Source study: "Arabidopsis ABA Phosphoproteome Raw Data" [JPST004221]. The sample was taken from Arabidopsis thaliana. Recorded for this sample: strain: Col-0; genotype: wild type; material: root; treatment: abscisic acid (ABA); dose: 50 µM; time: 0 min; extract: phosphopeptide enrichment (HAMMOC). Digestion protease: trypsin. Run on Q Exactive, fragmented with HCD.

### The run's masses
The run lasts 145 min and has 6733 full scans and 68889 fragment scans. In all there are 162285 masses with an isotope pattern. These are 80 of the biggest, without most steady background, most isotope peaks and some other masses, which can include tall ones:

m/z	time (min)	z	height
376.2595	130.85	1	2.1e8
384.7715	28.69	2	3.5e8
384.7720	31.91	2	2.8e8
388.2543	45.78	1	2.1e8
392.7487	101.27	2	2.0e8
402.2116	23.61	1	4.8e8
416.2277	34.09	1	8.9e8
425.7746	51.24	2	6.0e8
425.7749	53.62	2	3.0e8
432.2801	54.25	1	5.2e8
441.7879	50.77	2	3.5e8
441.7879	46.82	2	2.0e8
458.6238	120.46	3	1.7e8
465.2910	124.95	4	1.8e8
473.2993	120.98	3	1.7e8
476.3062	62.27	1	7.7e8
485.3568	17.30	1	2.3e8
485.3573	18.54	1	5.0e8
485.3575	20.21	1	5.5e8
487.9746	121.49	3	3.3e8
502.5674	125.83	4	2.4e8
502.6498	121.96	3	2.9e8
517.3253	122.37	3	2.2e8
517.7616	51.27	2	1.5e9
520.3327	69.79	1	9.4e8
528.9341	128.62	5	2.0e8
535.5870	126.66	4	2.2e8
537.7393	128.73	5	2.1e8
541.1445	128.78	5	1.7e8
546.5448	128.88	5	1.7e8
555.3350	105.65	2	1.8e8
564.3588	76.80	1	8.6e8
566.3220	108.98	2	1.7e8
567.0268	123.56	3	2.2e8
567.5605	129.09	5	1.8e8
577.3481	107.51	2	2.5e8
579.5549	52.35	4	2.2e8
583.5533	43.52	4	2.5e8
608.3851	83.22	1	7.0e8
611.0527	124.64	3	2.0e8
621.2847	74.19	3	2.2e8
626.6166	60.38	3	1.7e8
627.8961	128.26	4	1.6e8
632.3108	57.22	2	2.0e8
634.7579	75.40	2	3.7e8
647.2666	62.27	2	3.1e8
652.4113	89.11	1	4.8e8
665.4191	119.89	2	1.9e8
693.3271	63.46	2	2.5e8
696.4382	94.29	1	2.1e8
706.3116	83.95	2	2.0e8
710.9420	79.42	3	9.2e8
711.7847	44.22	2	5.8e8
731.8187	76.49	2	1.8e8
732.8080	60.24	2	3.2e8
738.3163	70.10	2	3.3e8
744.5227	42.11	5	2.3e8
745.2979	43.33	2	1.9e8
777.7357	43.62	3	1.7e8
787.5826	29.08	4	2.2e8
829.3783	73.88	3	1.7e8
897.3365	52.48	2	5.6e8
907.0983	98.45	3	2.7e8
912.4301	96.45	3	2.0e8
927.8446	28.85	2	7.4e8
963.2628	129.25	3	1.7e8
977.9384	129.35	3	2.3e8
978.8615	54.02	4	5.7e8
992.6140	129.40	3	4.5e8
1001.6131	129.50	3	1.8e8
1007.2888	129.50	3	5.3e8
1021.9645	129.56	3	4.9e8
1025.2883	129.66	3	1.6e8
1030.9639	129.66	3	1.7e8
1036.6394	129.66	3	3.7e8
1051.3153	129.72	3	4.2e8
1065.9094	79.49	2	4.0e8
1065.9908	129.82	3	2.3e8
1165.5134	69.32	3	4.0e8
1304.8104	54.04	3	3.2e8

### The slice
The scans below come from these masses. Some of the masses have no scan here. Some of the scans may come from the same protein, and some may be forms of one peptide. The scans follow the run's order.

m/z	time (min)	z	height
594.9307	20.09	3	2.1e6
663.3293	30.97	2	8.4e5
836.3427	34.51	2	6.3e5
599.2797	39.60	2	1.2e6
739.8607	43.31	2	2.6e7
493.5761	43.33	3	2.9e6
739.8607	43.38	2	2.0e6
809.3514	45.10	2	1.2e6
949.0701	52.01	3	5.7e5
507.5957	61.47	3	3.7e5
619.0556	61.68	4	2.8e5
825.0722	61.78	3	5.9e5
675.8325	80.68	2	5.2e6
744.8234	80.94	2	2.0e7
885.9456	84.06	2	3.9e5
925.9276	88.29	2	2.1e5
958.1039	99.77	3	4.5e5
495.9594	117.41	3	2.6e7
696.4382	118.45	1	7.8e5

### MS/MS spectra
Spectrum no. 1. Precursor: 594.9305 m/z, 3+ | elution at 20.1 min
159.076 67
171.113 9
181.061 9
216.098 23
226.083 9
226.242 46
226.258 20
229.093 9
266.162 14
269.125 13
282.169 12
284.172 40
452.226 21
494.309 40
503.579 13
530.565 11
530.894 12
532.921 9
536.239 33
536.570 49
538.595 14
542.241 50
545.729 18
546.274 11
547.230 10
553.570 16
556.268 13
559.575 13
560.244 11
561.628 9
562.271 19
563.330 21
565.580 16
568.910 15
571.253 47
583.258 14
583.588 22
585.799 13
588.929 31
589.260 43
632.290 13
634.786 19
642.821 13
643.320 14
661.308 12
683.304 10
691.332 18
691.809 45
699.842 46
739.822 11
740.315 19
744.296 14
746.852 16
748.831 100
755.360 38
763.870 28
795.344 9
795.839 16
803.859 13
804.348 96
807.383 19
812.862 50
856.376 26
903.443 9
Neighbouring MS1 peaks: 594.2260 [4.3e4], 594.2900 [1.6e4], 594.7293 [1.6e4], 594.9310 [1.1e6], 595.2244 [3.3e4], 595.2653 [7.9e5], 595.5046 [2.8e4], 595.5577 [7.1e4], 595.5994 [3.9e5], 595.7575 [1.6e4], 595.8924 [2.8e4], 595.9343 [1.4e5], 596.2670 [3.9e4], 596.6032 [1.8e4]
What it could be: {"ASQNNSYDNKS[+79.9663]PLHK": "very high"}
Source protein: RPM1-interacting protein 4 (RIN4, Q8GYN5)
Matched peaks:
748.83  y12²⁺
804.35  y13-NH3²⁺
159.08  b2
812.86  y13²⁺
542.24  y13³⁺
571.25  y14³⁺
699.84  y12-H3PO4²⁺
691.81  y11²⁺
589.26  prec-NH3³⁺
494.31  y4
284.17  y2
588.93  prec-H2O³⁺
763.87  y13-H3PO4²⁺
856.38  y14²⁺
216.10  SQ internal
563.33  y5-H3PO4
452.23  y7²⁺
634.79  y10²⁺
807.38  y14-H3PO4²⁺
562.27  prec-H3PO4³⁺
740.32  y12-NH3²⁺
643.32  y11-H3PO4²⁺+i
266.16  y2-H2O
803.86  y13-H2O²⁺
642.82  y11-H3PO4²⁺
269.13  b3-H2O
585.80  y10-H3PO4²⁺
661.31  y5
282.17  y5-H3PO4²⁺
739.82  y12-H2O²⁺
229.09  NN internal
903.44  y7

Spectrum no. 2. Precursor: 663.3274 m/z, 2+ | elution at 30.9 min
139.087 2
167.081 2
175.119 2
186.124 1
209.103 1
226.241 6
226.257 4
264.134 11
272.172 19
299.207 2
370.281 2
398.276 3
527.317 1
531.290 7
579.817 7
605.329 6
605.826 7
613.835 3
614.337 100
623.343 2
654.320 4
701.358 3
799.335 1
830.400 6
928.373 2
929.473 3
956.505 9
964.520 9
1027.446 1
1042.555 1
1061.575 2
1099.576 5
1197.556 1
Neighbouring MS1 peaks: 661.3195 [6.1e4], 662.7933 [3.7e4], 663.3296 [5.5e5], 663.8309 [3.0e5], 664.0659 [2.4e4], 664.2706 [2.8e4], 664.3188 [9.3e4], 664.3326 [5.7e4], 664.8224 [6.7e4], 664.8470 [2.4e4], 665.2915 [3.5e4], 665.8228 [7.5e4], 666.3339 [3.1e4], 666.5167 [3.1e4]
What it could be: {"KGLVESSSVS[+79.9663]PR": "moderate", "KGLVESSS[+79.9663]VSPR": "very low", "KGLVES[+79.9663]SSVSPR": "very low", "KGLVESS[+79.9663]SVSPR": "very low"}
The site of the modification is ambiguous.
Source protein: GTD-binding domain-containing protein (MYOB12, F4KDE6)
Matched peaks (top candidate):
614.34  prec-H3PO4²⁺
272.17  y2
956.51  b10-H3PO4
830.40  y8-H3PO4
1099.58  y11-H3PO4
654.32  prec-H2O²⁺
929.47  y9-H3PO4
701.36  y7-H3PO4
398.28  b4
299.21  b3
175.12  y1
370.28  a4
928.37  y8
1027.45  y9
1197.56  y11
799.34  y7
527.32  b5
1042.56  y10-H3PO4
186.12  b2

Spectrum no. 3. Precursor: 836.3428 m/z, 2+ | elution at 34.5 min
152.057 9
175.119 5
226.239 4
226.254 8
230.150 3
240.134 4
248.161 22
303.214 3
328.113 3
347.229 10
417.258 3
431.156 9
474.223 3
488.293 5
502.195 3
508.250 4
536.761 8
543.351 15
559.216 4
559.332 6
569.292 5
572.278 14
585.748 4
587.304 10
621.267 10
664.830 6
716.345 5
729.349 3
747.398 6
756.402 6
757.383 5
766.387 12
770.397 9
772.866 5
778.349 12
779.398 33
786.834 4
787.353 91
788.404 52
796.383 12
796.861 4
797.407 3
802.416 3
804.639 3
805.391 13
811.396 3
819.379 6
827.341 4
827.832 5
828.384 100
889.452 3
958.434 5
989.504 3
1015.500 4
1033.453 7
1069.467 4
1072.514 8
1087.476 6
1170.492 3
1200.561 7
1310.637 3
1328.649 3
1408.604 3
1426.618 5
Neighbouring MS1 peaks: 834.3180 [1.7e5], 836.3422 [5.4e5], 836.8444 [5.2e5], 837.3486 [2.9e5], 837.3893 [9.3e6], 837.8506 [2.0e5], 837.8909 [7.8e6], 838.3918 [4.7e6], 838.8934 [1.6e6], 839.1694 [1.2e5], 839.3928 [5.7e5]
What it could be: {"[-17.0265]-QFGDAGGS[+79.9663]SNEAANKR": "high", "[-17.0265]-QFGDAGGSS[+79.9663]NEAANKR": "very low"}
The site of the modification is ambiguous.
Source protein: RPM1-interacting protein 4 (RIN4, Q8GYN5)
Matched peaks (top candidate):
787.35  prec-H3PO4²⁺
572.28  y12-H3PO4²⁺
621.27  y12²⁺
431.16  b4
1072.51  y11-H3PO4
536.76  y11-H3PO4²⁺
559.33  y5
827.83  prec-NH3²⁺
175.12  y1
488.29  y4
1015.50  y10-H3PO4
827.34  prec-H2O²⁺
508.25  y10-H3PO4²⁺
585.75  y11²⁺
559.22  b6
417.26  y3
802.42  y7
502.20  b5
303.21  y2
1170.49  y11
889.45  y8

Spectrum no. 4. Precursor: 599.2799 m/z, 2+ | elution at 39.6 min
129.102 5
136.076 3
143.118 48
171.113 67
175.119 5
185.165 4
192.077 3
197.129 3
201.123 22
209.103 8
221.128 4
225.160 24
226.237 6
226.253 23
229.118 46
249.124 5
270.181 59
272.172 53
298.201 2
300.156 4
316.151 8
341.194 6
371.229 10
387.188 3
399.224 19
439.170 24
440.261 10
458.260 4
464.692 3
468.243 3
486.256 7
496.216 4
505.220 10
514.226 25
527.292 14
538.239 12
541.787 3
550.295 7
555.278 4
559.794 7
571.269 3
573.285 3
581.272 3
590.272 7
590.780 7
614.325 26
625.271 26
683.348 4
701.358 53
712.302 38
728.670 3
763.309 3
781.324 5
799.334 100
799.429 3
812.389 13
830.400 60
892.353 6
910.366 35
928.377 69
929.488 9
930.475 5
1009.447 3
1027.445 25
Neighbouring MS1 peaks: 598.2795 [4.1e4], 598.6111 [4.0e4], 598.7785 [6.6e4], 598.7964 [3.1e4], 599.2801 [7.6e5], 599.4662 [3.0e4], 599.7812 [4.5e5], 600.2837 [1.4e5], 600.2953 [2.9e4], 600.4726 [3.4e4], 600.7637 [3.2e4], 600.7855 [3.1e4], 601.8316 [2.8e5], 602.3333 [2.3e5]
What it could be: {"GLVESSSVS[+79.9663]PR": "very high"}
Source protein: GTD-binding domain-containing protein (MYOB12, F4KDE6)
Matched peaks:
799.33  y7
928.38  y8
171.11  b2
830.40  y8-H3PO4
270.18  b3
272.17  y2
701.36  y7-H3PO4
143.12  a2
229.12  VE internal
712.30  y6
910.37  y8-H2O
614.33  y6-H3PO4
625.27  y5
514.23  y9²⁺
1027.45  y9
439.17  y3
201.12  VE-CO internal
399.22  b4
527.29  y5-H3PO4
538.24  y4
505.22  y9-H2O²⁺
371.23  a4
440.26  y4-H3PO4
316.15  VES internal
486.26  b5
550.30  prec-H3PO4²⁺
590.27  prec-H2O²⁺
341.19  y3-H3PO4
781.32  y7-H2O
175.12  y1
555.28  b6-H2O
458.26  a5
464.69  y8²⁺
573.29  b6
468.24  b5-H2O

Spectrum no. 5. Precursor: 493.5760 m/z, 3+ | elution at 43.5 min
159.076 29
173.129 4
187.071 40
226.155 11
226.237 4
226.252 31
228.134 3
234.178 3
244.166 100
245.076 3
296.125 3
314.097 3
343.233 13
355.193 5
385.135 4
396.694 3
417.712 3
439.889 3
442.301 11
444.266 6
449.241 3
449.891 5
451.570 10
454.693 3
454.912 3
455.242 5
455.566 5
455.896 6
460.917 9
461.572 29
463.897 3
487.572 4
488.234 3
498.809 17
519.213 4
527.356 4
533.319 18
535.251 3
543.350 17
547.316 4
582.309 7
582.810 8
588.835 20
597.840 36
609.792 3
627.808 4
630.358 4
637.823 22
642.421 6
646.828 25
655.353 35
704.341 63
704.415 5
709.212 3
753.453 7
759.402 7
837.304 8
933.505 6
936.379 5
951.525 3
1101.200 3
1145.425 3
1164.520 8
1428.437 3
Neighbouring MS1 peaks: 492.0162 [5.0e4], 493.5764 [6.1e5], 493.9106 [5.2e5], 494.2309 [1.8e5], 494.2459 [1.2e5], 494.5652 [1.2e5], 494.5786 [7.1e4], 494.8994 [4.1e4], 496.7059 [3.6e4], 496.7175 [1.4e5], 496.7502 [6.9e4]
What it could be: {"ADES[+79.9663]PEKVTVVPK": "very high"}
Source protein: RPM1-interacting protein 4 (RIN4, Q8GYN5)
Matched peaks:
244.17  y2
704.34  y12²⁺
187.07  b2
597.84  y11-H3PO4²⁺
655.35  y12-H3PO4²⁺
159.08  a2
646.83  y11²⁺
637.82  y11-H2O²⁺
533.32  y10-H3PO4²⁺
543.35  y5
498.81  y9²⁺
343.23  y3
442.30  y4
226.16  y2-H2O
460.92  prec-H3PO4³⁺
837.30  b7
582.81  y10²⁺+i
582.31  y10²⁺
642.42  y6
936.38  b8
519.21  b9²⁺
487.57  prec-H2O³⁺
385.14  b4-H3PO4
245.08  DE internal
709.21  b6

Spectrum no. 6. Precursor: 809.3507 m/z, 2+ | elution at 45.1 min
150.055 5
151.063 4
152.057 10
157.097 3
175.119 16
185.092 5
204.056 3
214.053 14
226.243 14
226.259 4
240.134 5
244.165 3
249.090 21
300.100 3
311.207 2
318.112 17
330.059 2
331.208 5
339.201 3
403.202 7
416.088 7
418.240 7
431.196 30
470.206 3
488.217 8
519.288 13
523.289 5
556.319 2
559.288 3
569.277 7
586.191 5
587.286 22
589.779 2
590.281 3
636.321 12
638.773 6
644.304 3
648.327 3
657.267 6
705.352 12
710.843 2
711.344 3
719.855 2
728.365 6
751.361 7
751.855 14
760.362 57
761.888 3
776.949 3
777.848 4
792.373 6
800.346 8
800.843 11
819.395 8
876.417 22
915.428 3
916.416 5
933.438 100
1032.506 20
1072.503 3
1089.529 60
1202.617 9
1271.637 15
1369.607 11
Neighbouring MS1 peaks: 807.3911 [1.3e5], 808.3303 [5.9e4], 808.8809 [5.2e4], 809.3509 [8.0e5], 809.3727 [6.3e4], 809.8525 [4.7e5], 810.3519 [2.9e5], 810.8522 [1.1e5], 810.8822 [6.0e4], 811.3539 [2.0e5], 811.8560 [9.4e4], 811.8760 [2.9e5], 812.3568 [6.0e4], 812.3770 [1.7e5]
What it could be: {"TM[+15.9949]S[+79.9663]LGVGGNGETSGVR": "very high"}
Source protein: GTD-binding domain-containing protein (MYOB12, F4KDE6)
Matched peaks:
933.44  y10
1089.53  y12
760.36  prec-H3PO4²⁺
431.20  b4-H3PO4
876.42  y9
587.29  b6-H3PO4
249.09  b2
1032.51  y11
318.11  b3-H3PO4
175.12  y1
1271.64  y14-H3PO4
519.29  y5
636.32  y14-H3PO4²⁺
705.35  y7
800.84  prec-NH3²⁺
1369.61  y14
1202.62  y13
488.22  b5-H3PO4
819.40  y8
800.35  prec-H2O²⁺
416.09  b3
418.24  y4
586.19  b5
331.21  y3
916.42  y10-NH3
185.09  b2-CH4SO
644.30  b7-H3PO4
157.10  GV internal
1072.50  y12-NH3
648.33  y6
915.43  y10-H2O

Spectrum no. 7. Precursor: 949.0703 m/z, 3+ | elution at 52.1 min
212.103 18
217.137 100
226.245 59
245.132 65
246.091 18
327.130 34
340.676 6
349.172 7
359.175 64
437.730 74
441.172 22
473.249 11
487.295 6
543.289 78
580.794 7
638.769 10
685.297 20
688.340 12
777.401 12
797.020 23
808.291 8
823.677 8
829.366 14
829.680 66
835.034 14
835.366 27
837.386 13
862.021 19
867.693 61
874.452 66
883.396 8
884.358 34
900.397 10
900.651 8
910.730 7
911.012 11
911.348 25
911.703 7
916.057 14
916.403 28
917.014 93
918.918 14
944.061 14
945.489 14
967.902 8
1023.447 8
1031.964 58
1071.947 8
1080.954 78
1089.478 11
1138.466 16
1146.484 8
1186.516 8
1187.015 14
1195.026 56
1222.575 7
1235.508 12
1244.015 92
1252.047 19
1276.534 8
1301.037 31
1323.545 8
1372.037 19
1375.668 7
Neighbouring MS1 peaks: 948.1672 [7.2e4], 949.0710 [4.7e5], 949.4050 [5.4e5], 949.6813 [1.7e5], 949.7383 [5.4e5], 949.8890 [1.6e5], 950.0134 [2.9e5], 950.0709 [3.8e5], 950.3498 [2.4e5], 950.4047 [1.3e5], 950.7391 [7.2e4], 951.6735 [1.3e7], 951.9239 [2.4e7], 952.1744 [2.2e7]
What it could be: {"IMNPNDPEYNS[+79.9663]DSQSQAPPHPPSSR": "high"}
Source protein: RPM1-interacting protein 4 (RIN4, Q8GYN5)
Matched peaks:
217.14  a2
1244.02  y22²⁺
1080.95  y19²⁺
543.29  y5
437.73  y8²⁺
874.45  y8
829.68  y22³⁺
245.13  b2
359.18  b3
867.69  y23³⁺
1031.96  y19-H3PO4²⁺
1195.03  y22-H3PO4²⁺
327.13  PND internal
1301.04  y23²⁺
916.40  prec-H3PO4³⁺
441.17  NPND internal
685.30  b6
1252.05  y23-H3PO4²⁺
212.10  NP internal
246.09  MN internal
1138.47  y20²⁺
918.92  y17-H3PO4²⁺
945.49  y9
837.39  y16-H3PO4²⁺
1235.51  y22-NH3²⁺
688.34  y13²⁺
777.40  y7
1089.48  y20-H3PO4²⁺
473.25  y9²⁺
967.90  y17²⁺
1071.95  y19-H2O²⁺
1375.67  y13
580.79  y11²⁺
340.68  y6²⁺

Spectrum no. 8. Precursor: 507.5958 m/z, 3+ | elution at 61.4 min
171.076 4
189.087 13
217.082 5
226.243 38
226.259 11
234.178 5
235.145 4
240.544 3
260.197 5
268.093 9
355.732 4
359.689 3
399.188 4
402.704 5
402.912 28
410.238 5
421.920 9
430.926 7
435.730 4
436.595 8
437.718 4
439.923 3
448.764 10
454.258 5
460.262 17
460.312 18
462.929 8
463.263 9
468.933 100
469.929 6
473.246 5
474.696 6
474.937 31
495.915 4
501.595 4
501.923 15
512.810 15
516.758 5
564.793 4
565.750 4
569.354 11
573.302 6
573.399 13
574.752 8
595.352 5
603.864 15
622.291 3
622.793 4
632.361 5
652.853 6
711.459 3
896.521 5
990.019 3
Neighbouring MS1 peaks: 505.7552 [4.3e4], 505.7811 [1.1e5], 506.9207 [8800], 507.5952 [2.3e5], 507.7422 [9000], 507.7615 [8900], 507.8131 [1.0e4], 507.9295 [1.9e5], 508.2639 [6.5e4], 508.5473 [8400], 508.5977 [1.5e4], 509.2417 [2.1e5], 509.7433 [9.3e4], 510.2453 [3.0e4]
What it could be: {"DTS[+79.9663]IKGEHLSLLK": "very high"}
Source protein: GTD-binding domain-containing protein (MYOB12, F4KDE6)
Matched peaks:
474.94  prec-H3PO4³⁺
460.31  y4
603.86  y11-H3PO4²⁺
501.92  prec-NH3³⁺
512.81  y9²⁺
189.09  a2
573.40  y5
569.35  y10²⁺
448.76  y8²⁺
574.75  b10²⁺
652.85  y11²⁺
474.70  b8²⁺
896.52  y8
217.08  b2
260.20  y2
565.75  b10-H2O²⁺
501.60  prec-H2O³⁺
622.79  b11-H2O²⁺+i
355.73  y6²⁺
399.19  b4-H3PO4
622.29  b11-H2O²⁺

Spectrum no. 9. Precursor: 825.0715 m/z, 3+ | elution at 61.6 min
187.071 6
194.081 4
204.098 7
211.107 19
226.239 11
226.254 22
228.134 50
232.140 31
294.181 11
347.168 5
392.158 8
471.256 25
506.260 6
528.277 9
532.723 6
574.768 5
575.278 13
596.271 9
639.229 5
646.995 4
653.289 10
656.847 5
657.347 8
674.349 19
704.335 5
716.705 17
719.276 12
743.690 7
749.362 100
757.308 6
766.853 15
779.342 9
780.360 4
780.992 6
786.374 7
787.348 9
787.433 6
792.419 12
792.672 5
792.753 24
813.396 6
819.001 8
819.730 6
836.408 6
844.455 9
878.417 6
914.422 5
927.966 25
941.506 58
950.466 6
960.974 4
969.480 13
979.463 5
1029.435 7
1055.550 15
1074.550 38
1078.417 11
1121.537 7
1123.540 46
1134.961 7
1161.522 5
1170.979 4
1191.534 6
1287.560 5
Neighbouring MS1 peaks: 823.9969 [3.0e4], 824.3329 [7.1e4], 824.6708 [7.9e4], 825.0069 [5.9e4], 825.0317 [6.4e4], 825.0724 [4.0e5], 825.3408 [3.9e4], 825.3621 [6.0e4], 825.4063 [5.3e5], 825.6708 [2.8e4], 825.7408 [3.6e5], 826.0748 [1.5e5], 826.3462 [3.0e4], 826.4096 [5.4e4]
What it could be: {"VQPLT[+79.9663]PSKDDEKNPGLVEVDGR": "high"}
Source protein: XS domain-containing protein (AN1_LOCUS13693, A0A654F9M3)
Matched peaks:
749.36  y20³⁺
941.51  y9
228.13  b2
1123.54  y20²⁺
1074.55  y20-H3PO4²⁺
232.14  y2
927.97  y17²⁺
471.26  y9²⁺
792.75  prec-H3PO4³⁺+i
674.35  y6
211.11  b2-NH3
1055.55  y10
766.85  b13²⁺
575.28  y5
969.48  y18-H3PO4²⁺
792.42  prec-H3PO4³⁺
844.46  y8
528.28  y10²⁺
392.16  PLT[+79.9663] internal
657.35  y12²⁺+i
1121.54  b20²⁺
787.43  y7
656.85  y12²⁺
1161.52  b10
347.17  y3
704.34  PLT[+79.9663]PSK internal

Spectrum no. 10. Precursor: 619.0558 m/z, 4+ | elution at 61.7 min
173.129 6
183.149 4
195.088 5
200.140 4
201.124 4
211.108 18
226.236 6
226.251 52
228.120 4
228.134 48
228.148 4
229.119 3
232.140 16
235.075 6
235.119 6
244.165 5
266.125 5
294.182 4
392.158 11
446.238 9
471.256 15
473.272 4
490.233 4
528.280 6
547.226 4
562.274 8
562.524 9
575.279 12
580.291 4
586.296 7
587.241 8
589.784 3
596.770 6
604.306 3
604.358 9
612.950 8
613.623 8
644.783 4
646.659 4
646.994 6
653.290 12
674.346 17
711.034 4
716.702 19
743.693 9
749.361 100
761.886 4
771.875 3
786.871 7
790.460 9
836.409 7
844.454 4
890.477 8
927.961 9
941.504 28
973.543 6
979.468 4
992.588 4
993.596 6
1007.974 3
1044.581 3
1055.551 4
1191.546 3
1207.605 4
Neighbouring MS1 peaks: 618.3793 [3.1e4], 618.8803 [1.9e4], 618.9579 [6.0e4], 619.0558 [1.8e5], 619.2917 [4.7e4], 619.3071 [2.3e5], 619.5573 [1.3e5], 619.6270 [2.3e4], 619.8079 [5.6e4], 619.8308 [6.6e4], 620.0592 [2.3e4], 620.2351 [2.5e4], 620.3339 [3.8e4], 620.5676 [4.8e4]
The same neutral mass as scan 9, in a different charge state and at about the same time. Shared peaks include that scan's y6, y8, y9, y9²⁺, y10, y10²⁺, y17²⁺ and y20³⁺.
What it could be: {"VQPLT[+79.9663]PSKDDEKNPGLVEVDGR": "high"}
Source protein: XS domain-containing protein (AN1_LOCUS13693, A0A654F9M3)
Matched peaks:
749.36  y20³⁺
228.13  b2
941.50  y9
211.11  b2-NH3
674.35  y6
232.14  y2
471.26  y9²⁺
575.28  y5
392.16  PLT[+79.9663] internal
927.96  y17²⁺
562.52  y20⁴⁺+i
446.24  y4
562.27  y20⁴⁺
528.28  y10²⁺
844.45  y8
1055.55  y10
200.14  a2
201.12  VE-CO internal
229.12  VE internal
771.88  y14²⁺

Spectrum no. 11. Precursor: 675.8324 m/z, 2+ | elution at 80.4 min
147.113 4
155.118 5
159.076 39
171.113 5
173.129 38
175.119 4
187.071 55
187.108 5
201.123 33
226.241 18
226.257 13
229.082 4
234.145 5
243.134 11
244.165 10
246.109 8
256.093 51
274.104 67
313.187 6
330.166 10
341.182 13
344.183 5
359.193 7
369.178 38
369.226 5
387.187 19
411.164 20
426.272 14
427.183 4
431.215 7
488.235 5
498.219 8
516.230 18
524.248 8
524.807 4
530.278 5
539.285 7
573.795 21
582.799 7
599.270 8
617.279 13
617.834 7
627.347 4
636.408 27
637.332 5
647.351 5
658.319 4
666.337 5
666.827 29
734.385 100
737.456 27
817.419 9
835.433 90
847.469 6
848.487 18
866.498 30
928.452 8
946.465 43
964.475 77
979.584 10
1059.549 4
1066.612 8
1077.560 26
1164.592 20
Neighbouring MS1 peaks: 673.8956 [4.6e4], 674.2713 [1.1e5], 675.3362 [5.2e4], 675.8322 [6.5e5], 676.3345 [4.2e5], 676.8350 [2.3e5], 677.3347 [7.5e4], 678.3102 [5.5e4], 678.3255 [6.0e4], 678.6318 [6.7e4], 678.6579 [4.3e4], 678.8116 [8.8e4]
What it could be: {"DASLETPILS[+79.9663]PK": "very high"}
Source protein: GTD-binding domain-containing protein (MYOB12, F4KDE6)
Matched peaks:
734.39  y6
835.43  y7
964.48  y8
274.10  b3
187.07  b2
256.09  b3-H2O
946.47  y8-H2O
159.08  a2
173.13  SL-CO internal
369.18  b4-H2O
201.12  SL internal
866.50  y8-H3PO4
666.83  prec-H2O²⁺
636.41  y6-H3PO4
737.46  y7-H3PO4
1077.56  y9
573.80  y10-H2O²⁺
411.16  y3
1164.59  y10
387.19  b4
516.23  b5
426.27  y4-H3PO4
617.28  b6
243.13  LE internal
244.17  y2
979.58  y9-H3PO4
330.17  SLE internal
817.42  y7-H2O
246.11  a3
524.25  y4
599.27  b6-H2O
498.22  b5-H2O
1066.61  y10-H3PO4
539.29  y9²⁺
359.19  a4
431.22  SLET internal
582.80  y10²⁺
313.19  y3-H3PO4
637.33  y5
488.24  a5
344.18  LET internal
530.28  y9-H2O²⁺
147.11  y1
1059.55  y9-H2O

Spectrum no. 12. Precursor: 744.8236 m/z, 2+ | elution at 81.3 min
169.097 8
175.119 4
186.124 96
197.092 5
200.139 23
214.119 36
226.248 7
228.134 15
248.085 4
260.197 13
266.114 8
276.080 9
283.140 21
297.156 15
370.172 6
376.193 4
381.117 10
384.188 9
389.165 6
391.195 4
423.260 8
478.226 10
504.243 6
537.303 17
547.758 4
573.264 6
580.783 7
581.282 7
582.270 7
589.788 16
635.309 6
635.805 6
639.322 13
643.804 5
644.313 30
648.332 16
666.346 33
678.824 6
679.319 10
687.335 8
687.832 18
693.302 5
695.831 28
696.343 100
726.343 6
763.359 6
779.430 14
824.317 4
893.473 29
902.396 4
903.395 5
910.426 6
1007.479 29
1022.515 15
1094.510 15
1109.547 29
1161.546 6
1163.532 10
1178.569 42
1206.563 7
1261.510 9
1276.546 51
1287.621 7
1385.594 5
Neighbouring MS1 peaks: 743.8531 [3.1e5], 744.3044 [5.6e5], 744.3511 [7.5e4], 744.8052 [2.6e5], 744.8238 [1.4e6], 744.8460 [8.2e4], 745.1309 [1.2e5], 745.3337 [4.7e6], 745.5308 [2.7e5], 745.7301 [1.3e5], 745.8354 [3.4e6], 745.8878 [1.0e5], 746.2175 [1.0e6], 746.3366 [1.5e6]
What it could be: {"NLS[+79.9663]SPFDGISSER": "very high"}
Source protein: GTD-binding domain-containing protein (MYOB12, F4KDE6)
Matched peaks:
1007.48  y9
695.83  prec-H3PO4²⁺
200.14  a2
648.33  y6
228.13  b2
1094.51  y10
297.16  b3-H3PO4
478.23  y4
1163.53  y11-H3PO4
1261.51  y11
384.19  b4-H3PO4
582.27  y11-H3PO4²⁺
504.24  y9²⁺
763.36  y7
910.43  y8
175.12  y1
547.76  y10²⁺
391.20  y3

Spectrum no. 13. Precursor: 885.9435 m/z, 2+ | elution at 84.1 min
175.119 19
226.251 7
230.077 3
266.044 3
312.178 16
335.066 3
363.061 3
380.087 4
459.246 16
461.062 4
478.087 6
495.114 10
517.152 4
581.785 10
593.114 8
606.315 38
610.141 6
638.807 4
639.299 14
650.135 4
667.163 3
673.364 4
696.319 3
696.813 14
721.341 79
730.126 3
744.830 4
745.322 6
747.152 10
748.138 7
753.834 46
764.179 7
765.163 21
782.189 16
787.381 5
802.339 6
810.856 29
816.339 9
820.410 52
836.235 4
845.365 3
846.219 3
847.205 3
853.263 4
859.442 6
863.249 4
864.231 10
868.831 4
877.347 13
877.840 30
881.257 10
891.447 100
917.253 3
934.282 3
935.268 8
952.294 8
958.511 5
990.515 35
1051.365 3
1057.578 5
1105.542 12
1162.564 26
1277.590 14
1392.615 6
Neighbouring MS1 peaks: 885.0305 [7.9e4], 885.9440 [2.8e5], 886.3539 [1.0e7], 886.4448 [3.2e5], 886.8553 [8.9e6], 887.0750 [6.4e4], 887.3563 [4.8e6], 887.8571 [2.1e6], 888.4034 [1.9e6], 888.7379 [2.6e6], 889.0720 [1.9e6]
What it could be: {"ANNADEVVVWGSGSPLR": "moderate"}
Source protein: Nascent polypeptide-associated complex subunit beta (AT9943_LOCUS1548, A0A7G2DUG9), if the peptide is right
Matched peaks:
175.12  y1
859.44  y8
958.51  y9
1057.58  y10
673.36  y7

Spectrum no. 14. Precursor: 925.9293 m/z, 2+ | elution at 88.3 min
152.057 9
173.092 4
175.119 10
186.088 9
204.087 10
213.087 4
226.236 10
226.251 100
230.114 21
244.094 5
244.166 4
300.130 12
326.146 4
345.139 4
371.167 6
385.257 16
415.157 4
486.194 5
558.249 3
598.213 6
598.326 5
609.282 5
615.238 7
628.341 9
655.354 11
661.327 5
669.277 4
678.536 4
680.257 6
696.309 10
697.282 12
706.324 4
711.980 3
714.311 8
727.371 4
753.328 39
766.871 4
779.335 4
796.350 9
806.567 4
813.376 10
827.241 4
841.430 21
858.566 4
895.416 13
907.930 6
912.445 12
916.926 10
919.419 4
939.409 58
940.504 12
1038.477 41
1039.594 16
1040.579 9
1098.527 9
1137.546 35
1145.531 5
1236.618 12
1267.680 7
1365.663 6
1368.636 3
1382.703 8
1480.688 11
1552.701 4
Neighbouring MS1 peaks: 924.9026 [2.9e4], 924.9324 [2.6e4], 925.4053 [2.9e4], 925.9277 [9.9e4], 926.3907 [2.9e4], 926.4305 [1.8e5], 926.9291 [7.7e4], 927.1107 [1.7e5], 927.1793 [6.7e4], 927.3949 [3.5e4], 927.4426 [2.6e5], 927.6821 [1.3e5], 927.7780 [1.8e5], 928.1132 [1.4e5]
What it could be: {"ANNADEVVVWGSGS[+79.9663]PLR": "very high"}
Source protein: Nascent polypeptide-associated complex subunit beta (AT9943_LOCUS1548, A0A7G2DUG9)
Matched peaks:
939.41  y8
1038.48  y9
753.33  y7
1137.55  y10
841.43  y8-H3PO4
385.26  y3
895.42  b9-NH3
1236.62  y11
940.50  y9-H3PO4
697.28  b7-NH3
300.13  b3
912.45  b9
655.35  y7-H3PO4
1480.69  y13
916.93  prec-H2O²⁺
175.12  y1
696.31  y6
813.38  b8
186.09  b2
796.35  b8-NH3
1098.53  b10
714.31  b7
1382.70  y13-H3PO4
615.24  b6
1267.68  y12-H3PO4
1365.66  y12
598.21  b6-NH3
371.17  b4
486.19  b5
598.33  y6-H3PO4
609.28  y5
415.16  NNAD internal
727.37  y14-H3PO4²⁺

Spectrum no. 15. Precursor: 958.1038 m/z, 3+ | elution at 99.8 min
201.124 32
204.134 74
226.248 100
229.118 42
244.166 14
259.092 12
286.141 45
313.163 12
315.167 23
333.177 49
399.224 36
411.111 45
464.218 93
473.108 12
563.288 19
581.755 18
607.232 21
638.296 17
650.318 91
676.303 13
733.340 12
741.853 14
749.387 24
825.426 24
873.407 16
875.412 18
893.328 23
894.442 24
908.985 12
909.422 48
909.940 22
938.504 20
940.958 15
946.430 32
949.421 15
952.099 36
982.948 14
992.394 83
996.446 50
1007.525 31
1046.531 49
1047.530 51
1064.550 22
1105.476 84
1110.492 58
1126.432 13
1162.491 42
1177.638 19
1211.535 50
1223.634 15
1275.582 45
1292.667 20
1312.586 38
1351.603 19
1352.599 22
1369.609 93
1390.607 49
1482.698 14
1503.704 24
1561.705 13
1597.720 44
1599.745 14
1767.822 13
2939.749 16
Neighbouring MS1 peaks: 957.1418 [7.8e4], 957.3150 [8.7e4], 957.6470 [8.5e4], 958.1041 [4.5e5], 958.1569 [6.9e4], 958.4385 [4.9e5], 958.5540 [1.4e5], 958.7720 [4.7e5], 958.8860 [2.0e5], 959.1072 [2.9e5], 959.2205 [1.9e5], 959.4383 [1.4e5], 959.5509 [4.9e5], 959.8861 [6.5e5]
What it could be: {"KLDSY[+79.9663]MSSGLLDQYQAM[+15.9949]PLAPYER": "low"}
Source protein: Transcription factor MYB3R-4 (MYB3R4, Q94FL9), if the peptide is right
Matched peaks:
992.39  b8
1110.49  b19-H2O²⁺
1390.61  b12
1275.58  b11
1597.72  y13
1162.49  b10
952.10  prec-H2O³⁺
399.22  GLLD internal
581.76  b10²⁺
638.30  b11²⁺
940.96  y16²⁺
1482.70  y12
741.85  y12²⁺
733.34  y12-NH3²⁺

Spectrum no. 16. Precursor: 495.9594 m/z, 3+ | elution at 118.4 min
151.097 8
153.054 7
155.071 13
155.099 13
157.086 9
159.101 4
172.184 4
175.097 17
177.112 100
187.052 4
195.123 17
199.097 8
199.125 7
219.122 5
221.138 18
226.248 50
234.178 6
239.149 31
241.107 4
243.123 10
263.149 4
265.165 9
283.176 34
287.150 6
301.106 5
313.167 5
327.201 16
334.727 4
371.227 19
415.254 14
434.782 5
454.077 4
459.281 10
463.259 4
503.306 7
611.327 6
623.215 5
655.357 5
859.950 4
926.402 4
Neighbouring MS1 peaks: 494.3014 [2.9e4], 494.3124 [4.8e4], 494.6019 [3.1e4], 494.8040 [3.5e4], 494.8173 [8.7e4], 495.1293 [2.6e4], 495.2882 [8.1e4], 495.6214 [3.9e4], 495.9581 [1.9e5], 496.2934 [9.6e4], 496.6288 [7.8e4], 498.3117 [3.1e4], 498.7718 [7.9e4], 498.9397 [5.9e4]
What it could be: no confident match

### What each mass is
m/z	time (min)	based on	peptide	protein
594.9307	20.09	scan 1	ASQNNSYDNKS[+79.9663]PLHK	RIN4
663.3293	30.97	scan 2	KGLVESSSVS[+79.9663]PR (site uncertain)	MYOB12
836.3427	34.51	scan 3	[-17.0265]-QFGDAGGS[+79.9663]SNEAANKR (site uncertain)	RIN4
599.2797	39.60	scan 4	GLVESSSVS[+79.9663]PR	MYOB12
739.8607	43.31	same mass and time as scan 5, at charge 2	ADES[+79.9663]PEKVTVVPK	RIN4
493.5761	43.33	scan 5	ADES[+79.9663]PEKVTVVPK	RIN4
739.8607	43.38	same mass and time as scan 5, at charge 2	ADES[+79.9663]PEKVTVVPK	RIN4
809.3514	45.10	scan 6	TM[+15.9949]S[+79.9663]LGVGGNGETSGVR	MYOB12
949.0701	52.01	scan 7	IMNPNDPEYNS[+79.9663]DSQSQAPPHPPSSR	RIN4
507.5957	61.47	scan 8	DTS[+79.9663]IKGEHLSLLK	MYOB12
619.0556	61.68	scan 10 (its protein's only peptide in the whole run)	VQPLT[+79.9663]PSKDDEKNPGLVEVDGR	XS domain-containing protein (A0A654F9M3) (rests on one peptide)
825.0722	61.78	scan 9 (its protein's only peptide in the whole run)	VQPLT[+79.9663]PSKDDEKNPGLVEVDGR	XS domain-containing protein (A0A654F9M3) (rests on one peptide)
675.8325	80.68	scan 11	DASLETPILS[+79.9663]PK	MYOB12
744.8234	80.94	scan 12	NLS[+79.9663]SPFDGISSER	MYOB12
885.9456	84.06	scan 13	ANNADEVVVWGSGSPLR (uncertain)	Nascent polypeptide-associated complex subunit beta (A0A7G2DUG9), if the peptide is right
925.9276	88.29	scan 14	ANNADEVVVWGSGS[+79.9663]PLR	Nascent polypeptide-associated complex subunit beta (A0A7G2DUG9)
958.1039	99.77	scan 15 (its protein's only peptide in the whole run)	KLDSY[+79.9663]MSSGLLDQYQAM[+15.9949]PLAPYER (uncertain)	MYB3R4, if the peptide is right (rests on one peptide)
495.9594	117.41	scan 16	probably an ethoxylated polymer, in a series with steps of C2H4O	-
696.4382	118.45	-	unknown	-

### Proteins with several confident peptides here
- Scans 1, 3, 5 and 7: 4 peptides of RPM1-interacting protein 4 (RIN4, Q8GYN5). These scans cover residues 37-61, 87-102, 106-120 and 138-150 of its 211 residues.
- Scans 2, 4, 6, 8, 11 and 12: 6 peptides of GTD-binding domain-containing protein (MYOB12, F4KDE6). These scans cover residues 5-20, 152-164, 180-191, 268-279 and 327-339 of its 387 residues.